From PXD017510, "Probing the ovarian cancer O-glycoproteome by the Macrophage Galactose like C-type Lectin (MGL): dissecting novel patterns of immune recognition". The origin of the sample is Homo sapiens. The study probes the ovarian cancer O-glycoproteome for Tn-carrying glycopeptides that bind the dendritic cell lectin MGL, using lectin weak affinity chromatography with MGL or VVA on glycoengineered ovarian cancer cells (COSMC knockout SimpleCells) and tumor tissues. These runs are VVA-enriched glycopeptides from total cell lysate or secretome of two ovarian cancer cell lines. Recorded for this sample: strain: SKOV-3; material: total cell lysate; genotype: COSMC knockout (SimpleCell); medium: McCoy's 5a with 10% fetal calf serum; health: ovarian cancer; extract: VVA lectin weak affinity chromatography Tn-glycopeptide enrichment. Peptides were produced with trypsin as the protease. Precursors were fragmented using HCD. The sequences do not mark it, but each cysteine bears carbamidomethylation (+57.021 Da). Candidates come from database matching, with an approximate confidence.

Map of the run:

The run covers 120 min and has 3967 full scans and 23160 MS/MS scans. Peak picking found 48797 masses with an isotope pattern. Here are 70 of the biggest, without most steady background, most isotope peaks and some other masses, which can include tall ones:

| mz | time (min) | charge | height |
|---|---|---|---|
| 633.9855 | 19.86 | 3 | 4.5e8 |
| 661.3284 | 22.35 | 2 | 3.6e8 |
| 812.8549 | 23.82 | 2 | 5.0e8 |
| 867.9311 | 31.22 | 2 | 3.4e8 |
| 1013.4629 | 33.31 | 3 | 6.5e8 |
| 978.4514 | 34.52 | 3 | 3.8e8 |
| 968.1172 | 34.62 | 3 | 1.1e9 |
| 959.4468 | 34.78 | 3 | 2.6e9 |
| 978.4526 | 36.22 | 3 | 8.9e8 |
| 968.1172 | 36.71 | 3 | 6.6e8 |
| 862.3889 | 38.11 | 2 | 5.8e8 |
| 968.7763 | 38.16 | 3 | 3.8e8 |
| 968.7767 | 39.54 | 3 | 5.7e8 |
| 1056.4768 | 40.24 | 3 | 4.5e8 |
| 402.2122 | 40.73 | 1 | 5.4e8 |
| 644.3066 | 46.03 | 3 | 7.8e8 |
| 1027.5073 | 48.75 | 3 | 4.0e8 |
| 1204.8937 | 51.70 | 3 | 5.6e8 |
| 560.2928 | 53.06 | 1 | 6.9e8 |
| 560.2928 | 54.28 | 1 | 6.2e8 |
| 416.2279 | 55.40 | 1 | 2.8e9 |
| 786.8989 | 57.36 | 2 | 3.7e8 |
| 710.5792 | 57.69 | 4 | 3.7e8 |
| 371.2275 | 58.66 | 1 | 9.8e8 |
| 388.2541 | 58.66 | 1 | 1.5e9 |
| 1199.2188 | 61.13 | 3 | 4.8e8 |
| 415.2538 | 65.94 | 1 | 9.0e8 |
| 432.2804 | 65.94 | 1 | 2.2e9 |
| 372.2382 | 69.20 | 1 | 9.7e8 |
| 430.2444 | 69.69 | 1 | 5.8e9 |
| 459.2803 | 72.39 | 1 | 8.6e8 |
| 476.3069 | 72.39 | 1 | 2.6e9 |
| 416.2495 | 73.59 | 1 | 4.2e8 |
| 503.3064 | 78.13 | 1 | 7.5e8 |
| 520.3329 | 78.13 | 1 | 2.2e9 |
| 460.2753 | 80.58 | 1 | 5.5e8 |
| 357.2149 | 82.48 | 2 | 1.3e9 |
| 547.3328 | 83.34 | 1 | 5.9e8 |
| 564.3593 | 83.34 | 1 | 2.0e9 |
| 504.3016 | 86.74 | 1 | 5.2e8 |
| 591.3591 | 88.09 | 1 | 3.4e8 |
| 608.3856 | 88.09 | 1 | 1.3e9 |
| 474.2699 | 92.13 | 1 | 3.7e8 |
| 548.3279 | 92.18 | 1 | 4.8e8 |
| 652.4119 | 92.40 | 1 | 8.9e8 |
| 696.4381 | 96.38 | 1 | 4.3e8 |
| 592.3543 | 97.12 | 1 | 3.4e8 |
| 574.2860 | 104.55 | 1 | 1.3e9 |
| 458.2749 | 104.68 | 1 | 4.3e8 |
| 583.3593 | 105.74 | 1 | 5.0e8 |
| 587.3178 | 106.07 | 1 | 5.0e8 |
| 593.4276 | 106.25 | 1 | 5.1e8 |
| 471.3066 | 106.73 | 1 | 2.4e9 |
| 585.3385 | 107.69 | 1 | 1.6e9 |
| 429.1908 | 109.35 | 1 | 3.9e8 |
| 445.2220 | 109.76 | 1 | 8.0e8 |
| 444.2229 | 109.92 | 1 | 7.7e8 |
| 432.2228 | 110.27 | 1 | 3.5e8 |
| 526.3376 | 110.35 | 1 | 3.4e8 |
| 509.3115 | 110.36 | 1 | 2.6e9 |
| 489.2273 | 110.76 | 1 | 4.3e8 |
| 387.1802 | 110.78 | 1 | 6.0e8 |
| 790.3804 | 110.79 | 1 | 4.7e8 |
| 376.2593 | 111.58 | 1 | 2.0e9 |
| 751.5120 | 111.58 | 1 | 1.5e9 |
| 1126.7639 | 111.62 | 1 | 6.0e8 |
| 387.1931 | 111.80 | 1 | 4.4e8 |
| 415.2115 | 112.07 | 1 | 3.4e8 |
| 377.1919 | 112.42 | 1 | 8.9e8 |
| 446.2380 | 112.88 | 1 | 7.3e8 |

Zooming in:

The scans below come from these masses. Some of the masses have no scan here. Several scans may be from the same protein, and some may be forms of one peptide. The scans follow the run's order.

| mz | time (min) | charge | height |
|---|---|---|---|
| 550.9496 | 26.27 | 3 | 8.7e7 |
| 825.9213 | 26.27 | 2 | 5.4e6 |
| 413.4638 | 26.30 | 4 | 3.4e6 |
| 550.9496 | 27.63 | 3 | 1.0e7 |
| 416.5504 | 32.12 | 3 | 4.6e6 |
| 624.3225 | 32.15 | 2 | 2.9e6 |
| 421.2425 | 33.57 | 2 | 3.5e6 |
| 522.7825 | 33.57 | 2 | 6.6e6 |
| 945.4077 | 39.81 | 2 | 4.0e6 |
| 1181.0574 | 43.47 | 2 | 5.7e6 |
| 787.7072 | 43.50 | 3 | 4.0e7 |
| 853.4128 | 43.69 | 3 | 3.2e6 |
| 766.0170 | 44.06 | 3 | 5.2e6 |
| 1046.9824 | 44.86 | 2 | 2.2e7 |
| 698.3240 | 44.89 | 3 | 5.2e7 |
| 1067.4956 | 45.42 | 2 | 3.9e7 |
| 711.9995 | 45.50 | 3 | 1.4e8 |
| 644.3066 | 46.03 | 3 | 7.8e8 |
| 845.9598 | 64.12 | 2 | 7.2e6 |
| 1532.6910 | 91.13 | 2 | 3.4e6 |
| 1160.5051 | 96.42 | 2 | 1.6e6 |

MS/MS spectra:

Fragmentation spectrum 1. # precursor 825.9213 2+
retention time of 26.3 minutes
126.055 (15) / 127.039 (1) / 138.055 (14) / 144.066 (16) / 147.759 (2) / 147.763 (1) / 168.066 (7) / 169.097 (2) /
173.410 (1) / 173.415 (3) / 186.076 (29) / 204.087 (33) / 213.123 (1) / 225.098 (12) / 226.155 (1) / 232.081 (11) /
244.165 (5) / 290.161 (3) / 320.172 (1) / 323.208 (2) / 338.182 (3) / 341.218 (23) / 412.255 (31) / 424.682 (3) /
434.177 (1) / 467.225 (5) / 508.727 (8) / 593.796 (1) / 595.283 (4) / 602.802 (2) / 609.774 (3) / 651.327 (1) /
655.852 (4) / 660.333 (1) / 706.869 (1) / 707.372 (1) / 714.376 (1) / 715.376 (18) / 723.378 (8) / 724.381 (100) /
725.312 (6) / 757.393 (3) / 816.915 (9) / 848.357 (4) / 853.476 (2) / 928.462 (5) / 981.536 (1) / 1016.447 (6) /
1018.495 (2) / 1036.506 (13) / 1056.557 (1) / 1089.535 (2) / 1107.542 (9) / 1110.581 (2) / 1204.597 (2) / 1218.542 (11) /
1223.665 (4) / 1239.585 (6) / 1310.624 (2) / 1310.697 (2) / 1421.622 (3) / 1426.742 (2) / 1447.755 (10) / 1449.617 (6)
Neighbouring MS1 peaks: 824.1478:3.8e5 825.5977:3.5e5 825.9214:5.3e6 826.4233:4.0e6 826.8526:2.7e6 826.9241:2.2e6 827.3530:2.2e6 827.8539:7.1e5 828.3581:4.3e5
Peak identities:
138.06: HexNAc fragment
144.07: HexNAc fragment
168.07: HexNAc-2H2O
169.10: internal AP
186.08: HexNAc-H2O
204.09: HexNAc
225.10: b2
226.16: y2-H2O
244.17: y2
320.17: b3-H2O
323.21: y3-H2O
338.18: b3
341.22: y3
412.26: y4
467.23: b4
593.80: b11-H2O 2+
595.28: b5
602.80: b11 2+
651.33: b12 2+
655.85: y12 2+
707.37: y7-H2O
723.38: b6
724.38: Y0 2+
853.48: y8
981.54: y9
1018.50: b9-H2O
1036.51: b9
1089.54: b10-H2O
1107.54: b10
1110.58: y10
1204.60: b11
1223.67: y11
1310.70: y12
1447.76: Y0
Assignment: HSLEQKPTDAPPK, carrying O-linked sugar of composition HexNAc1 (+203.079 Da) at an undetermined site
Confidence: 90%

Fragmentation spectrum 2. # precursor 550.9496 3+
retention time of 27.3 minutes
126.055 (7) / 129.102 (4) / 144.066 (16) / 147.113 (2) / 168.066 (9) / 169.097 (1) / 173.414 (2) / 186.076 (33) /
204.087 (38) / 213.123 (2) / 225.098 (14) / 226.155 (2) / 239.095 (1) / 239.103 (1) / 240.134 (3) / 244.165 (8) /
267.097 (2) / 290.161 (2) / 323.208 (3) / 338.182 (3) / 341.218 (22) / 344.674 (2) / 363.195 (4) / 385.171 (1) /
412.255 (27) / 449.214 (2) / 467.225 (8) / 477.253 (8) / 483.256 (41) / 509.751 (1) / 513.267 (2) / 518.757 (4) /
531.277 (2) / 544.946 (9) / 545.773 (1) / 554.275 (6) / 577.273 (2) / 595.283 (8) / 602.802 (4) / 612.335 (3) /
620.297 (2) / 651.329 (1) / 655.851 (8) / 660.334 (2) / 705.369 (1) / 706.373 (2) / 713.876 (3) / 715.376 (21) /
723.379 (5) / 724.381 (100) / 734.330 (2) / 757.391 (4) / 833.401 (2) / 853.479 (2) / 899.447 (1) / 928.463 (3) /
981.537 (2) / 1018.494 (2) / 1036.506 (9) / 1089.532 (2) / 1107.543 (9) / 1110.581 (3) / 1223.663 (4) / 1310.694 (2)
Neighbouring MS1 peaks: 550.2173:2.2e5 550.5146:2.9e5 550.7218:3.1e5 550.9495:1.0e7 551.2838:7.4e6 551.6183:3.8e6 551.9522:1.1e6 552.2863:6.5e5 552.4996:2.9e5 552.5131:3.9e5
Peak identities:
129.10: y1-H2O
147.11: y1
225.10: b2
226.16: y2-H2O
244.17: y2
323.21: y3-H2O
338.18: b3
341.22: y3
412.26: y4
449.21: b4-H2O
467.23: b4
483.26: internal EQKP
544.95: prec-H2O 3+
554.28: b8-NH3 2+
577.27: b5-H2O
595.28: b5
620.30: b9 2+
705.37: b6-H2O
713.88: y11 2+
723.38: b6
757.39: y12 2+
928.46: y7
Assignment: HSLEQKPT[+203.0794]DAPPK
Confidence: 85%

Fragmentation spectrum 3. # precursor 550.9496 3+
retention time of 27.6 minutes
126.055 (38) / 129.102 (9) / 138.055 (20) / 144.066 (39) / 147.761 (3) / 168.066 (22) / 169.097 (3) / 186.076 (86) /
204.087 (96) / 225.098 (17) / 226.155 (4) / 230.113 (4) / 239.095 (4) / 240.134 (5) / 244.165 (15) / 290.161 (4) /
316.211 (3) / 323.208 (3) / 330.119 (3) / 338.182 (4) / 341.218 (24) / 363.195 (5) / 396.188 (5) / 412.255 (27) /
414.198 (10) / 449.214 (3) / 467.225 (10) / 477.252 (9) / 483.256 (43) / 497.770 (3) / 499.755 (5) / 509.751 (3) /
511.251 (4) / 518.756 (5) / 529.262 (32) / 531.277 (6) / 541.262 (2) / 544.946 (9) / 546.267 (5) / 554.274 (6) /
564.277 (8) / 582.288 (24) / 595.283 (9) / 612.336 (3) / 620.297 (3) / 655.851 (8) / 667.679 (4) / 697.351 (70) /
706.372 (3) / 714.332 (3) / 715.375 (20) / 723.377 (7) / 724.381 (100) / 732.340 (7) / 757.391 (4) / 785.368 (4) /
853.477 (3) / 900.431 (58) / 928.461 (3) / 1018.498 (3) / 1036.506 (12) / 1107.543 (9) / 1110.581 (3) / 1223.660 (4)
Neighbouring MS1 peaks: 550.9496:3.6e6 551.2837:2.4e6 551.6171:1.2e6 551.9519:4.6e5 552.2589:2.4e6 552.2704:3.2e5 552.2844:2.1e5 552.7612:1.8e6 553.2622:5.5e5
Peak identities:
129.10: y1-H2O
138.06: HexNAc fragment
144.07: HexNAc fragment
168.07: HexNAc-2H2O
169.10: internal AP
186.08: HexNAc-H2O
204.09: HexNAc
225.10: b2
226.16: y2-H2O
244.17: y2
323.21: y3-H2O
338.18: b3
341.22: y3
363.20: y7 2+
412.26: y4
449.21: b4-H2O
467.23: b4
483.26: Y0 3+
509.75: b9-H2O 2+
518.76: b9 2+
554.27: b10 2+
595.28: b5
612.34: y11 2+
655.85: y12 2+
723.38: b6
724.38: Y0 2+
853.48: y8
1018.50: b9-H2O
1036.51: b9
1107.54: b10
1110.58: y10
1223.66: y11
Assignment: HSLEQKPTDAPPK + O-linked sugar of composition HexNAc1 (+203.079 Da) (site open)
Confidence: 90%

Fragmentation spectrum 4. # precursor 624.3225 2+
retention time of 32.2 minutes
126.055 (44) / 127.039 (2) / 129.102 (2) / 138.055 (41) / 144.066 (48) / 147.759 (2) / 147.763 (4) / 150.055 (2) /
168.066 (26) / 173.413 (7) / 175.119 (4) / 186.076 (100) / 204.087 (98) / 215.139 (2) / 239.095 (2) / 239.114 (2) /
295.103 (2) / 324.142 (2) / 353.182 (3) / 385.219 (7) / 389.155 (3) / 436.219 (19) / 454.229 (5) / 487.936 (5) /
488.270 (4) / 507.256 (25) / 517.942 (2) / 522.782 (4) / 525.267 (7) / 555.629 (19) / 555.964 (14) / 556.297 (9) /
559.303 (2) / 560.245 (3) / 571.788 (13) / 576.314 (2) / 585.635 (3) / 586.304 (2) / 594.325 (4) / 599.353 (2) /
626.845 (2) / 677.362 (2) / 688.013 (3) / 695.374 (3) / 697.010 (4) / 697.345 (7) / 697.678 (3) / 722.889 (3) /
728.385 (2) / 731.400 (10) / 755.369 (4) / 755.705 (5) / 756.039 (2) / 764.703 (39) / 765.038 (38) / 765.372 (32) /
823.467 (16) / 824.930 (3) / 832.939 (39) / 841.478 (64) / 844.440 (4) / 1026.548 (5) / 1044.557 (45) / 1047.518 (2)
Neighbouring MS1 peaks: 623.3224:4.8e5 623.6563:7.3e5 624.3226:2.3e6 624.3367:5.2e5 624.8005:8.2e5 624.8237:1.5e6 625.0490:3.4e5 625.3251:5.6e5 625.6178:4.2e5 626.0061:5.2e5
Peak identities:
129.10: y1-H2O
138.06: HexNAc fragment
144.07: HexNAc fragment
168.07: HexNAc-2H2O
186.08: HexNAc-H2O
204.09: HexNAc
215.14: a2
239.11: internal HT
385.22: y3
522.78: Y1 2+
576.31: b5-H2O
594.33: b5
599.35: y5
677.36: b6-H2O
695.37: b6
841.48: Y0
1044.56: Y1
Assignment: EITIHTK plus O-linked sugar of composition HexNAc2 (+406.159 Da), site not determined
Confidence: 90%

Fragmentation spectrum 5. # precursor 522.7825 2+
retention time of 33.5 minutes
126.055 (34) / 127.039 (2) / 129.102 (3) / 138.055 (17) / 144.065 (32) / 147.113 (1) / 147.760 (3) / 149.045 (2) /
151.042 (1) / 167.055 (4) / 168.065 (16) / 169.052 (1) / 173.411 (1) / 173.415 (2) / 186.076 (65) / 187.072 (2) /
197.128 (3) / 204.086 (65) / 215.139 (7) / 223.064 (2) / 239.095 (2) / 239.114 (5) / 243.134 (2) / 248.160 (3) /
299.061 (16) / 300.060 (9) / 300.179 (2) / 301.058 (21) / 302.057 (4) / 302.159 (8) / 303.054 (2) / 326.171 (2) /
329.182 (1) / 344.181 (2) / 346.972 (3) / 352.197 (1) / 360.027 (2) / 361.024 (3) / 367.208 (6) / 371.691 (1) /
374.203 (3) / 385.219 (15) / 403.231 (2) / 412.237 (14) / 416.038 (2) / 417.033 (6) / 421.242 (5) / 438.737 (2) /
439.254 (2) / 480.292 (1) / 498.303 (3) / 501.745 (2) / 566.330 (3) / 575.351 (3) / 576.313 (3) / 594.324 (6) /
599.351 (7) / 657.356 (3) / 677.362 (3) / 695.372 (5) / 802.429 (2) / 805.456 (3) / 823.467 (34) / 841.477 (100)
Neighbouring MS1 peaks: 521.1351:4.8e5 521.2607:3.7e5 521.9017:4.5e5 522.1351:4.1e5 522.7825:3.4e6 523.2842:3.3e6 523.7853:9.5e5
Peak identities:
129.10: y1-H2O
138.06: HexNAc fragment
144.07: HexNAc fragment
147.11: y1
168.07: HexNAc-2H2O
186.08: HexNAc-H2O
204.09: HexNAc
215.14: a2
239.11: internal HT
243.13: b2
248.16: y2
300.18: y5 2+
326.17: b3-H2O
344.18: b3
352.20: internal TIH
367.21: y3-H2O
385.22: y3
421.24: Y0 2+
439.25: b4-H2O
480.29: y4-H2O
498.30: y4
566.33: a5
576.31: b5-H2O
594.32: b5
599.35: y5
677.36: b6-H2O
695.37: b6
841.48: Y0
Assignment: EITIHTK plus O-linked sugar of composition HexNAc1 (+203.079 Da), site not determined
Confidence: 90%

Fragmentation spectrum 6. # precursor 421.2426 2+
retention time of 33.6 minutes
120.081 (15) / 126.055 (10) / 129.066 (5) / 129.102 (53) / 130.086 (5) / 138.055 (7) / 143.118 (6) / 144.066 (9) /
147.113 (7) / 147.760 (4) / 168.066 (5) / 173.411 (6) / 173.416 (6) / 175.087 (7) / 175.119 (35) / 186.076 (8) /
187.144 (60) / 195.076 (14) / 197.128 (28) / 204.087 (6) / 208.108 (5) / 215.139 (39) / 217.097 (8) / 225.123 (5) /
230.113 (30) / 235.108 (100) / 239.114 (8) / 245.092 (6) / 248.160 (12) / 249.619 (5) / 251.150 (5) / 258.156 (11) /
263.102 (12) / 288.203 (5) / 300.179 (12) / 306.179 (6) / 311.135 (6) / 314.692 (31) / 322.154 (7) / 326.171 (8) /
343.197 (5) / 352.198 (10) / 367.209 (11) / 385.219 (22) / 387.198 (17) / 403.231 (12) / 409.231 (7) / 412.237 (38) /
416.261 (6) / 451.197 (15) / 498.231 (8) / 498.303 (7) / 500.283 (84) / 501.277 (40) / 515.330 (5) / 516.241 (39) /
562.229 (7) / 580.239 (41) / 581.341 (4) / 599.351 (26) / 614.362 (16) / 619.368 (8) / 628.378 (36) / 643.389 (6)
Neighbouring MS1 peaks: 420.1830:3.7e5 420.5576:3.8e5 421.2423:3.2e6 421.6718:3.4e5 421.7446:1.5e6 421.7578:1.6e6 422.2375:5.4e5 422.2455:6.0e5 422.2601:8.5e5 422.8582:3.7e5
Peak identities:
129.10: y1-H2O
130.09: y1-NH3
147.11: y1
215.14: a2
225.12: b2-H2O
248.16: y2
300.18: y5 2+
326.17: b3-H2O
367.21: y3-H2O
385.22: y3
412.24: prec-H2O 2+
498.30: y4
581.34: y5-H2O
599.35: y5
Assignment: EITIHTK
Confidence: 95%

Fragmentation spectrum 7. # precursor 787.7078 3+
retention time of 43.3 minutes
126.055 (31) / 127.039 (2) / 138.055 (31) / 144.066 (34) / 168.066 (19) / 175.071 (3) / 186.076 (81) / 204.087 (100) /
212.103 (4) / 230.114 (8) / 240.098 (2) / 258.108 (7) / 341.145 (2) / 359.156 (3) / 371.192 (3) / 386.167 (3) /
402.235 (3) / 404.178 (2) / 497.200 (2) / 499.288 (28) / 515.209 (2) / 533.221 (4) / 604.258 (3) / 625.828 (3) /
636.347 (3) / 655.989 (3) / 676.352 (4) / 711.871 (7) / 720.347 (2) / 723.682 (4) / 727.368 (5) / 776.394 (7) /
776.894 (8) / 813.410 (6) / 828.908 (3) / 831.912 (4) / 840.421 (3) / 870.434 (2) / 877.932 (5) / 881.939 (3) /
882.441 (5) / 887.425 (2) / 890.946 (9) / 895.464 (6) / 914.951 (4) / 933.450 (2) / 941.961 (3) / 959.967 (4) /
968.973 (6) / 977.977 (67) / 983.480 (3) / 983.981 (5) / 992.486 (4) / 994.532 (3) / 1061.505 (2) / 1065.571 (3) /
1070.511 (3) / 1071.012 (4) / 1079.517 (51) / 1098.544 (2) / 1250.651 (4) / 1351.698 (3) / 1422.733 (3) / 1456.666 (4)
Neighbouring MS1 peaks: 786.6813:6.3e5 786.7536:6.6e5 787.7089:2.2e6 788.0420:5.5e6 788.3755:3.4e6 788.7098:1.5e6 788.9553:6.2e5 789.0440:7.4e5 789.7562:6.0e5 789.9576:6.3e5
Peak identities:
138.06: HexNAc fragment
144.07: HexNAc fragment
168.07: HexNAc-2H2O
175.07: b2
186.08: HexNAc-H2O
204.09: HexNAc
212.10: internal TQ-H2O
230.11: internal TQ
258.11: b3-H2O
341.15: internal TQE-H2O
359.16: internal TQE
386.17: b4-H2O
402.24: y4
404.18: b4
499.29: y5
515.21: b5-H2O
533.22: b5
604.26: b6
625.83: y13 2+
636.35: y6
676.35: y14 2+
711.87: y15 2+
776.39: y16 2+
776.89: y16 2+ isotope
831.91: y17-NH3 2+
840.42: y17 2+
881.94: y18-H2O 2+
882.44: y18-H2O 2+ isotope
890.95: y18 2+
895.46: y9
977.98: Y0 2+
994.53: y10
1065.57: y11
1079.52: Y1 2+
1250.65: y13
1351.70: y14
1422.73: y15
1456.67: b15
Assignment: SSTQEATGQAVSTAHPPTGK and O-linked sugar of composition HexNAc2 (+406.159 Da), position not fixed by the fragments
Confidence: 90%

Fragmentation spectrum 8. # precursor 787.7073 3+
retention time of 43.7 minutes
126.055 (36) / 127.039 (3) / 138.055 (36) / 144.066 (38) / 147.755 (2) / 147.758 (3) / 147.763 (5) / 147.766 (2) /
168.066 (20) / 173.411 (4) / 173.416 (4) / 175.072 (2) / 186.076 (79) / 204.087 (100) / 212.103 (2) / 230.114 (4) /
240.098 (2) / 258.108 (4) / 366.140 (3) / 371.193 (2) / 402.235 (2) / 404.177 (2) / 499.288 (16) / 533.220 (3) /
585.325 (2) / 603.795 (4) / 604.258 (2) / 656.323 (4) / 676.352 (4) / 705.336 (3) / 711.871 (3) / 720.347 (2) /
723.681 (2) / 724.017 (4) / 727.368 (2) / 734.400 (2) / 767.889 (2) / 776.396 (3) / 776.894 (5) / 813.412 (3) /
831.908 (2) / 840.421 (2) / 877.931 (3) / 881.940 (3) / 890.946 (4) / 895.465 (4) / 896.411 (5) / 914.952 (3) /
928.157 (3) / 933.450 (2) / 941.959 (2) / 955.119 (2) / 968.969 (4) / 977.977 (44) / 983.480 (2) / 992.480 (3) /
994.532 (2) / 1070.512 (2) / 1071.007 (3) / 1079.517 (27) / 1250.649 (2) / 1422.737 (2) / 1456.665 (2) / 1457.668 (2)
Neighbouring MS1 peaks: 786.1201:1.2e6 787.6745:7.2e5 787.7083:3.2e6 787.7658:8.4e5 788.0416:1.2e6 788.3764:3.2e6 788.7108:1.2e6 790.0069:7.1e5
Peak identities:
402.24: y4
499.29: y5
676.35: y14 2+
711.87: y15 2+
776.40: y16 2+
776.89: y16 2+ isotope
831.91: y17-NH3 2+
840.42: y17 2+
881.94: y18-H2O 2+
890.95: y18 2+
895.47: y9
994.53: y10
1250.65: y13
1422.74: y15
Assignment: S[+203.0794]S[+203.0794]TQEATGQAVSTAHPPTGK
Confidence: 15%
Other contenders: SS[+203.0794]T[+203.0794]QEATGQAVSTAHPPTGK [10%]; S[+203.0794]ST[+203.0794]QEATGQAVSTAHPPTGK [10%]

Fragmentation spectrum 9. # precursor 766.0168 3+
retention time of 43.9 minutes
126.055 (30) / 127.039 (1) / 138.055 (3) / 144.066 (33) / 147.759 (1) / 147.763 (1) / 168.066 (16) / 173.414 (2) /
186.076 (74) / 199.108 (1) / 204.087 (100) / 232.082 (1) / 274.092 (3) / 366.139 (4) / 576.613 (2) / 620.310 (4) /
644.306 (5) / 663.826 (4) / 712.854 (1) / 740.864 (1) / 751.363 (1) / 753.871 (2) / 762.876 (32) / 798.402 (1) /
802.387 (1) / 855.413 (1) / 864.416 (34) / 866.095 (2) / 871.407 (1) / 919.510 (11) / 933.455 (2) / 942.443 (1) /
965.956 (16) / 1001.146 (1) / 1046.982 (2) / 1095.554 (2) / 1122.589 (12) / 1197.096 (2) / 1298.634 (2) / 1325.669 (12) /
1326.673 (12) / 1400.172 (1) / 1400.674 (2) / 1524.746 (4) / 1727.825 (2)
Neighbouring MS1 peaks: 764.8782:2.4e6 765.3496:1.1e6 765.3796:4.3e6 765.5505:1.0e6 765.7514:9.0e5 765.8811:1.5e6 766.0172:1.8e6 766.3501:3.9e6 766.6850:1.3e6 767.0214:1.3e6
Peak identities: no ion series assigned
Assignment: unassigned

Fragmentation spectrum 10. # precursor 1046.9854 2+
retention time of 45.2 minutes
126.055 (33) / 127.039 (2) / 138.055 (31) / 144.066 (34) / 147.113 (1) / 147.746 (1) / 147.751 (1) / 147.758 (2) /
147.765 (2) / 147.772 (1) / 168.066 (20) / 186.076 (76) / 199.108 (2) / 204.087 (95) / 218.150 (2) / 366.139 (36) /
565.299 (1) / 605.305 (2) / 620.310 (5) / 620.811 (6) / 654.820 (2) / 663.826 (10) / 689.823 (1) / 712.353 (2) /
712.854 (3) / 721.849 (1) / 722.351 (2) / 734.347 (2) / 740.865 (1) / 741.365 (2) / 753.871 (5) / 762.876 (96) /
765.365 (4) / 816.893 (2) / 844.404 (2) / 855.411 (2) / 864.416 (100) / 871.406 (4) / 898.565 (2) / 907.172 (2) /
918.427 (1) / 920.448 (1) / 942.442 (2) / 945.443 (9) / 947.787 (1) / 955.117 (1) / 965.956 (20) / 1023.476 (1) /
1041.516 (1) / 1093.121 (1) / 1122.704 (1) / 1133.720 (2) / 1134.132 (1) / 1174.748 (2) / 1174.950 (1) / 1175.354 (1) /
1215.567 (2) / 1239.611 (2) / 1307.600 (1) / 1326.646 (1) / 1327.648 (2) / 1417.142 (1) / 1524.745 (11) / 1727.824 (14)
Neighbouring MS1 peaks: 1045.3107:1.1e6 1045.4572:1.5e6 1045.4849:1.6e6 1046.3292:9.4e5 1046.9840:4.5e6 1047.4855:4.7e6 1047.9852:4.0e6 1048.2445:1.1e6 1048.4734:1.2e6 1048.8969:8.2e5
Peak identities:
138.06: HexNAc fragment
144.07: HexNAc fragment
147.11: y1
168.07: HexNAc-2H2O
186.08: HexNAc-H2O
199.11: b2
204.09: HexNAc
218.15: y2
366.14: HexHexNAc
565.30: b6-H2O
605.31: y5
620.31: y11 2+
620.81: y11 2+ isotope
654.82: y12-H2O 2+
663.83: y12 2+
689.82: b13 2+
712.35: y13 2+
712.85: y13 2+ isotope
734.35: y6
762.88: Y0 2+
864.42: Y1 2+
871.41: y7
920.45: b9
942.44: y8
1041.52: y9
1239.61: y11
1307.60: b12
1326.65: y12
1327.65: y12 isotope
1524.75: Y0
1727.82: Y1
Assignment: TPSPTVAHESNWAK + O-linked sugar of composition HexNAc2Hex1 (+568.212 Da) (site open)
Confidence: 90%

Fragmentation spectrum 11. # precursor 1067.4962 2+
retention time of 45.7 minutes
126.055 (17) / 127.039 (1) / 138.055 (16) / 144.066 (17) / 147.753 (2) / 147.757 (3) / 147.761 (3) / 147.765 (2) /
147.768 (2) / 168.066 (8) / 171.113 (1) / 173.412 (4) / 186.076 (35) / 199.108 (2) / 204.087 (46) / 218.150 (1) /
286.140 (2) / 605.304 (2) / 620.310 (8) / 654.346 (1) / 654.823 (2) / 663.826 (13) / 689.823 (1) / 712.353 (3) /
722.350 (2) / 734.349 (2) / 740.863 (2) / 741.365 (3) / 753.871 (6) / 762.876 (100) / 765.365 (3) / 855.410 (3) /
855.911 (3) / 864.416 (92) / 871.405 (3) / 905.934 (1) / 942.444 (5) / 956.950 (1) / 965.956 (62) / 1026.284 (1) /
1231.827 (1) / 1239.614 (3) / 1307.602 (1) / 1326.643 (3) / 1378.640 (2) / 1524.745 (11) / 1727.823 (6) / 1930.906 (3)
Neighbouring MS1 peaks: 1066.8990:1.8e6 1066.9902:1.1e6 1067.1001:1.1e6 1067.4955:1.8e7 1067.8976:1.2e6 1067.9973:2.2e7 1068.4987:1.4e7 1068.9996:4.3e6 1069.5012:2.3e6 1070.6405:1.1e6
Peak identities:
138.06: HexNAc fragment
144.07: HexNAc fragment
168.07: HexNAc-2H2O
171.11: a2
186.08: HexNAc-H2O
199.11: b2
204.09: HexNAc
218.15: y2
286.14: b3
605.30: y5
620.31: y11 2+
654.35: b7
654.82: y12-H2O 2+
663.83: y12 2+
689.82: b13 2+
712.35: y13 2+
734.35: y6
762.88: Y0 2+
864.42: Y1 2+
871.41: y7
942.44: y8
1239.61: y11
1307.60: b12
1326.64: y12
1378.64: b13
1524.75: Y0
1727.82: Y1
Assignment: TPSPTVAHESNWAK + O-linked sugar of composition HexNAc3 (+609.238 Da) (site open)
Confidence: 90%

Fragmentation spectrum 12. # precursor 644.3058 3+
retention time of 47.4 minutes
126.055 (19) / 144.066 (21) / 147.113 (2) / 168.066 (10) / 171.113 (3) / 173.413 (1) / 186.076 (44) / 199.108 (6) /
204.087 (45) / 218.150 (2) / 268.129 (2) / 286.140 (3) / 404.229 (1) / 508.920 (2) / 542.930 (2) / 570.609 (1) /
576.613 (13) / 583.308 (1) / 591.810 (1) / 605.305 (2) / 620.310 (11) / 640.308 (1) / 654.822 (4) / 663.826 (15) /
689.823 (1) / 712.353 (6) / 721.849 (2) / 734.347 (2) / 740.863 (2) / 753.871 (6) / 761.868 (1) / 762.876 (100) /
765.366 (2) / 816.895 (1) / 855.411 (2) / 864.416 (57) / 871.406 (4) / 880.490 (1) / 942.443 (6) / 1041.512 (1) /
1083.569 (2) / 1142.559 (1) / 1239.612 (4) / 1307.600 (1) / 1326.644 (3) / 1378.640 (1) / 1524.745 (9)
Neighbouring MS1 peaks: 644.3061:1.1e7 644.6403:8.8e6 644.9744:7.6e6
Peak identities:
147.11: y1
218.15: y2
404.23: y3
542.93: y13 3+
605.31: y5
620.31: y11 2+
734.35: y6
765.37: y12 2+
871.41: y7
942.44: y8
1041.51: y9
1142.56: y10
1239.61: y11
Assignment: T[+203.0794]PS[+203.0794]PTVAHESNWAK
Confidence: 40%

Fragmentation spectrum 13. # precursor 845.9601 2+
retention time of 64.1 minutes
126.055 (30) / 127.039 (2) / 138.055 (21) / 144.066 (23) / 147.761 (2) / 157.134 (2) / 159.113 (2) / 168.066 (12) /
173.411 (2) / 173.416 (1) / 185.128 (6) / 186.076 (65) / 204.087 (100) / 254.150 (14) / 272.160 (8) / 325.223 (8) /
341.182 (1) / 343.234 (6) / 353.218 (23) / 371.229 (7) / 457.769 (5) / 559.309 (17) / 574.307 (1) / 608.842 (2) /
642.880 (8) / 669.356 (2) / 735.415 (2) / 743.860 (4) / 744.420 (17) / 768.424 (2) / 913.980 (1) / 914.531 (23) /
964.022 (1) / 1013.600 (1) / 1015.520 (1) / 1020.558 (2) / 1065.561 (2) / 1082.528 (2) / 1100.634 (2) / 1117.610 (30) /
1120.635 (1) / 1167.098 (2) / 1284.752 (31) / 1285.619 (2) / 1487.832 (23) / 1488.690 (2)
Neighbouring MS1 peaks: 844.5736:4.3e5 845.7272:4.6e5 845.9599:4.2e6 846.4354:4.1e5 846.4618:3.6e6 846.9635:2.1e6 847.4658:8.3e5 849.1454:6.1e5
Peak identities: no ion series assigned
Assignment: not identified

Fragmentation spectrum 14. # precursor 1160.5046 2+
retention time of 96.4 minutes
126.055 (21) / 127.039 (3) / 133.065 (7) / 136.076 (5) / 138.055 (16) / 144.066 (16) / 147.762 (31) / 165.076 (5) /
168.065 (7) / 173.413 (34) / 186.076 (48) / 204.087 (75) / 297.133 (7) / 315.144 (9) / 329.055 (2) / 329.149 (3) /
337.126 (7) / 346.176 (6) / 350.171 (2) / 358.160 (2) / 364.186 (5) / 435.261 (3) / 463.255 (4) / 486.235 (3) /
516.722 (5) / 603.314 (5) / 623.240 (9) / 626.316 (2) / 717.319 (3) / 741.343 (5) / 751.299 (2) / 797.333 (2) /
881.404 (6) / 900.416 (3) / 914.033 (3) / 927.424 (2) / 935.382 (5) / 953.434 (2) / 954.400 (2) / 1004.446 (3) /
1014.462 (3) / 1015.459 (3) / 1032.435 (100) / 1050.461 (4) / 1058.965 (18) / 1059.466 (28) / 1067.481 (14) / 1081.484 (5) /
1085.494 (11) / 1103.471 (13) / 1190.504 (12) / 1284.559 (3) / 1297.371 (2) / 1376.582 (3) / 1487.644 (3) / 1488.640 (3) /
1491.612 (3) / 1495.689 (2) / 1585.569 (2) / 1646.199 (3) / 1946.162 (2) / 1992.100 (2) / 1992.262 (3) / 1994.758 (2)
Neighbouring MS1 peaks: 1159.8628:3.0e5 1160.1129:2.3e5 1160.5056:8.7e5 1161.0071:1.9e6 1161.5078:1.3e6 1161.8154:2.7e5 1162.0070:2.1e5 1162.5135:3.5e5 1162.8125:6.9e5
Peak identities:
136.08: imm Y
138.06: HexNAc fragment
144.07: HexNAc fragment
168.07: HexNAc-2H2O
186.08: HexNAc-H2O
204.09: HexNAc
346.18: b3-H2O
350.17: internal SYV
364.19: b3
435.26: a4
463.26: b4
516.72: y8 2+
623.24: y4
626.32: b5
741.34: b6
751.30: y5
927.42: b7
935.38: y7
1014.46: b8
1015.46: b8 isotope
1032.44: y8
1058.97: Y0 2+
1059.47: Y0 2+ isotope
1067.48: b9-H2O
1085.49: b9
1103.47: y9
1190.50: y10
1376.58: y11
1491.61: y12
Assignment: LSYVYDWSAPPSQCCQR plus O-linked sugar of composition HexNAc1 (+203.079 Da), site not determined
Confidence: 90%

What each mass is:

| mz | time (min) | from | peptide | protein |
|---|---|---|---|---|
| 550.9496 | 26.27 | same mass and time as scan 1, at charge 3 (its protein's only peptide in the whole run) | HSLEQKPTDAPPK plus O-linked sugar of composition HexNAc1 (+203.079 Da), site not determined | CD74 (rests on one peptide) |
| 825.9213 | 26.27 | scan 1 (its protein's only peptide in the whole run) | HSLEQKPTDAPPK plus O-linked sugar of composition HexNAc1 (+203.079 Da), site not determined | CD74 (rests on one peptide) |
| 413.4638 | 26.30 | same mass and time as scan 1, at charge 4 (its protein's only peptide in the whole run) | HSLEQKPTDAPPK with O-linked sugar of composition HexNAc1 (+203.079 Da); the site is not settled | CD74 (rests on one peptide) |
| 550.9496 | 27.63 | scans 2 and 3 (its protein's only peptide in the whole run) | HSLEQKPTDAPPK and O-linked sugar of composition HexNAc1 (+203.079 Da), position not fixed by the fragments | CD74 (rests on one peptide) |
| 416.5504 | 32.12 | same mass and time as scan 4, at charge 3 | EITIHTK with O-linked sugar of composition HexNAc2 (+406.159 Da) (unlocalised) | PODXL |
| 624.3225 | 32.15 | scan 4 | EITIHTK plus O-linked sugar of composition HexNAc2 (+406.159 Da), site not determined | PODXL |
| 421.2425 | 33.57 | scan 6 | EITIHTK | PODXL |
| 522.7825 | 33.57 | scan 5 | EITIHTK, carrying O-linked sugar of composition HexNAc1 (+203.079 Da) at an undetermined site | PODXL |
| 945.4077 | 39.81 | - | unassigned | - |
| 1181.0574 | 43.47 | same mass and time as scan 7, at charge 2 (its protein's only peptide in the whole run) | SSTQEATGQAVSTAHPPTGK, carrying O-linked sugar of composition HexNAc2 (+406.159 Da) at an undetermined site | COCH (rests on one peptide) |
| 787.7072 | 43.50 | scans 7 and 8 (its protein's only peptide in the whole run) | SSTQEATGQAVSTAHPPTGK plus O-linked sugar of composition HexNAc2 (+406.159 Da), site not determined | COCH (rests on one peptide) |
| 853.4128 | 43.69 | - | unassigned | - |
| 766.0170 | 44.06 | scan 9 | unassigned | - |
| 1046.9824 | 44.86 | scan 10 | TPSPTVAHESNWAK and O-linked sugar of composition HexNAc2Hex1 (+568.212 Da), position not fixed by the fragments | PODXL |
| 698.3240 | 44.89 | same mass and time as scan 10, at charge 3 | TPSPTVAHESNWAK, carrying O-linked sugar of composition HexNAc2Hex1 (+568.212 Da) at an undetermined site | PODXL |
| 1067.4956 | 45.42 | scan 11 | TPSPTVAHESNWAK + O-linked sugar of composition HexNAc3 (+609.238 Da) (site open) | PODXL |
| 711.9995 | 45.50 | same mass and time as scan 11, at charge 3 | TPSPTVAHESNWAK and O-linked sugar of composition HexNAc3 (+609.238 Da), position not fixed by the fragments | PODXL |
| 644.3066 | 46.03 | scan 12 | T[+203.0794]PS[+203.0794]PTVAHESNWAK (only a guess) | PODXL, if the peptide is right |
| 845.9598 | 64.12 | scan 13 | unassigned | - |
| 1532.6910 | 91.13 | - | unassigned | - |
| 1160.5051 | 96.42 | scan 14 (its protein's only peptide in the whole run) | LSYVYDWSAPPSQCCQR with O-linked sugar of composition HexNAc1 (+203.079 Da); the site is not settled | B3GALT6 (rests on one peptide) |

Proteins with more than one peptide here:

- Scans 4, 5, 6, 10 and 11: 2 peptides of Podocalyxin (PODXL, O00592). These scans cover residues 330-343 and 412-418 of its 558 residues. Scan 12 may belong here too.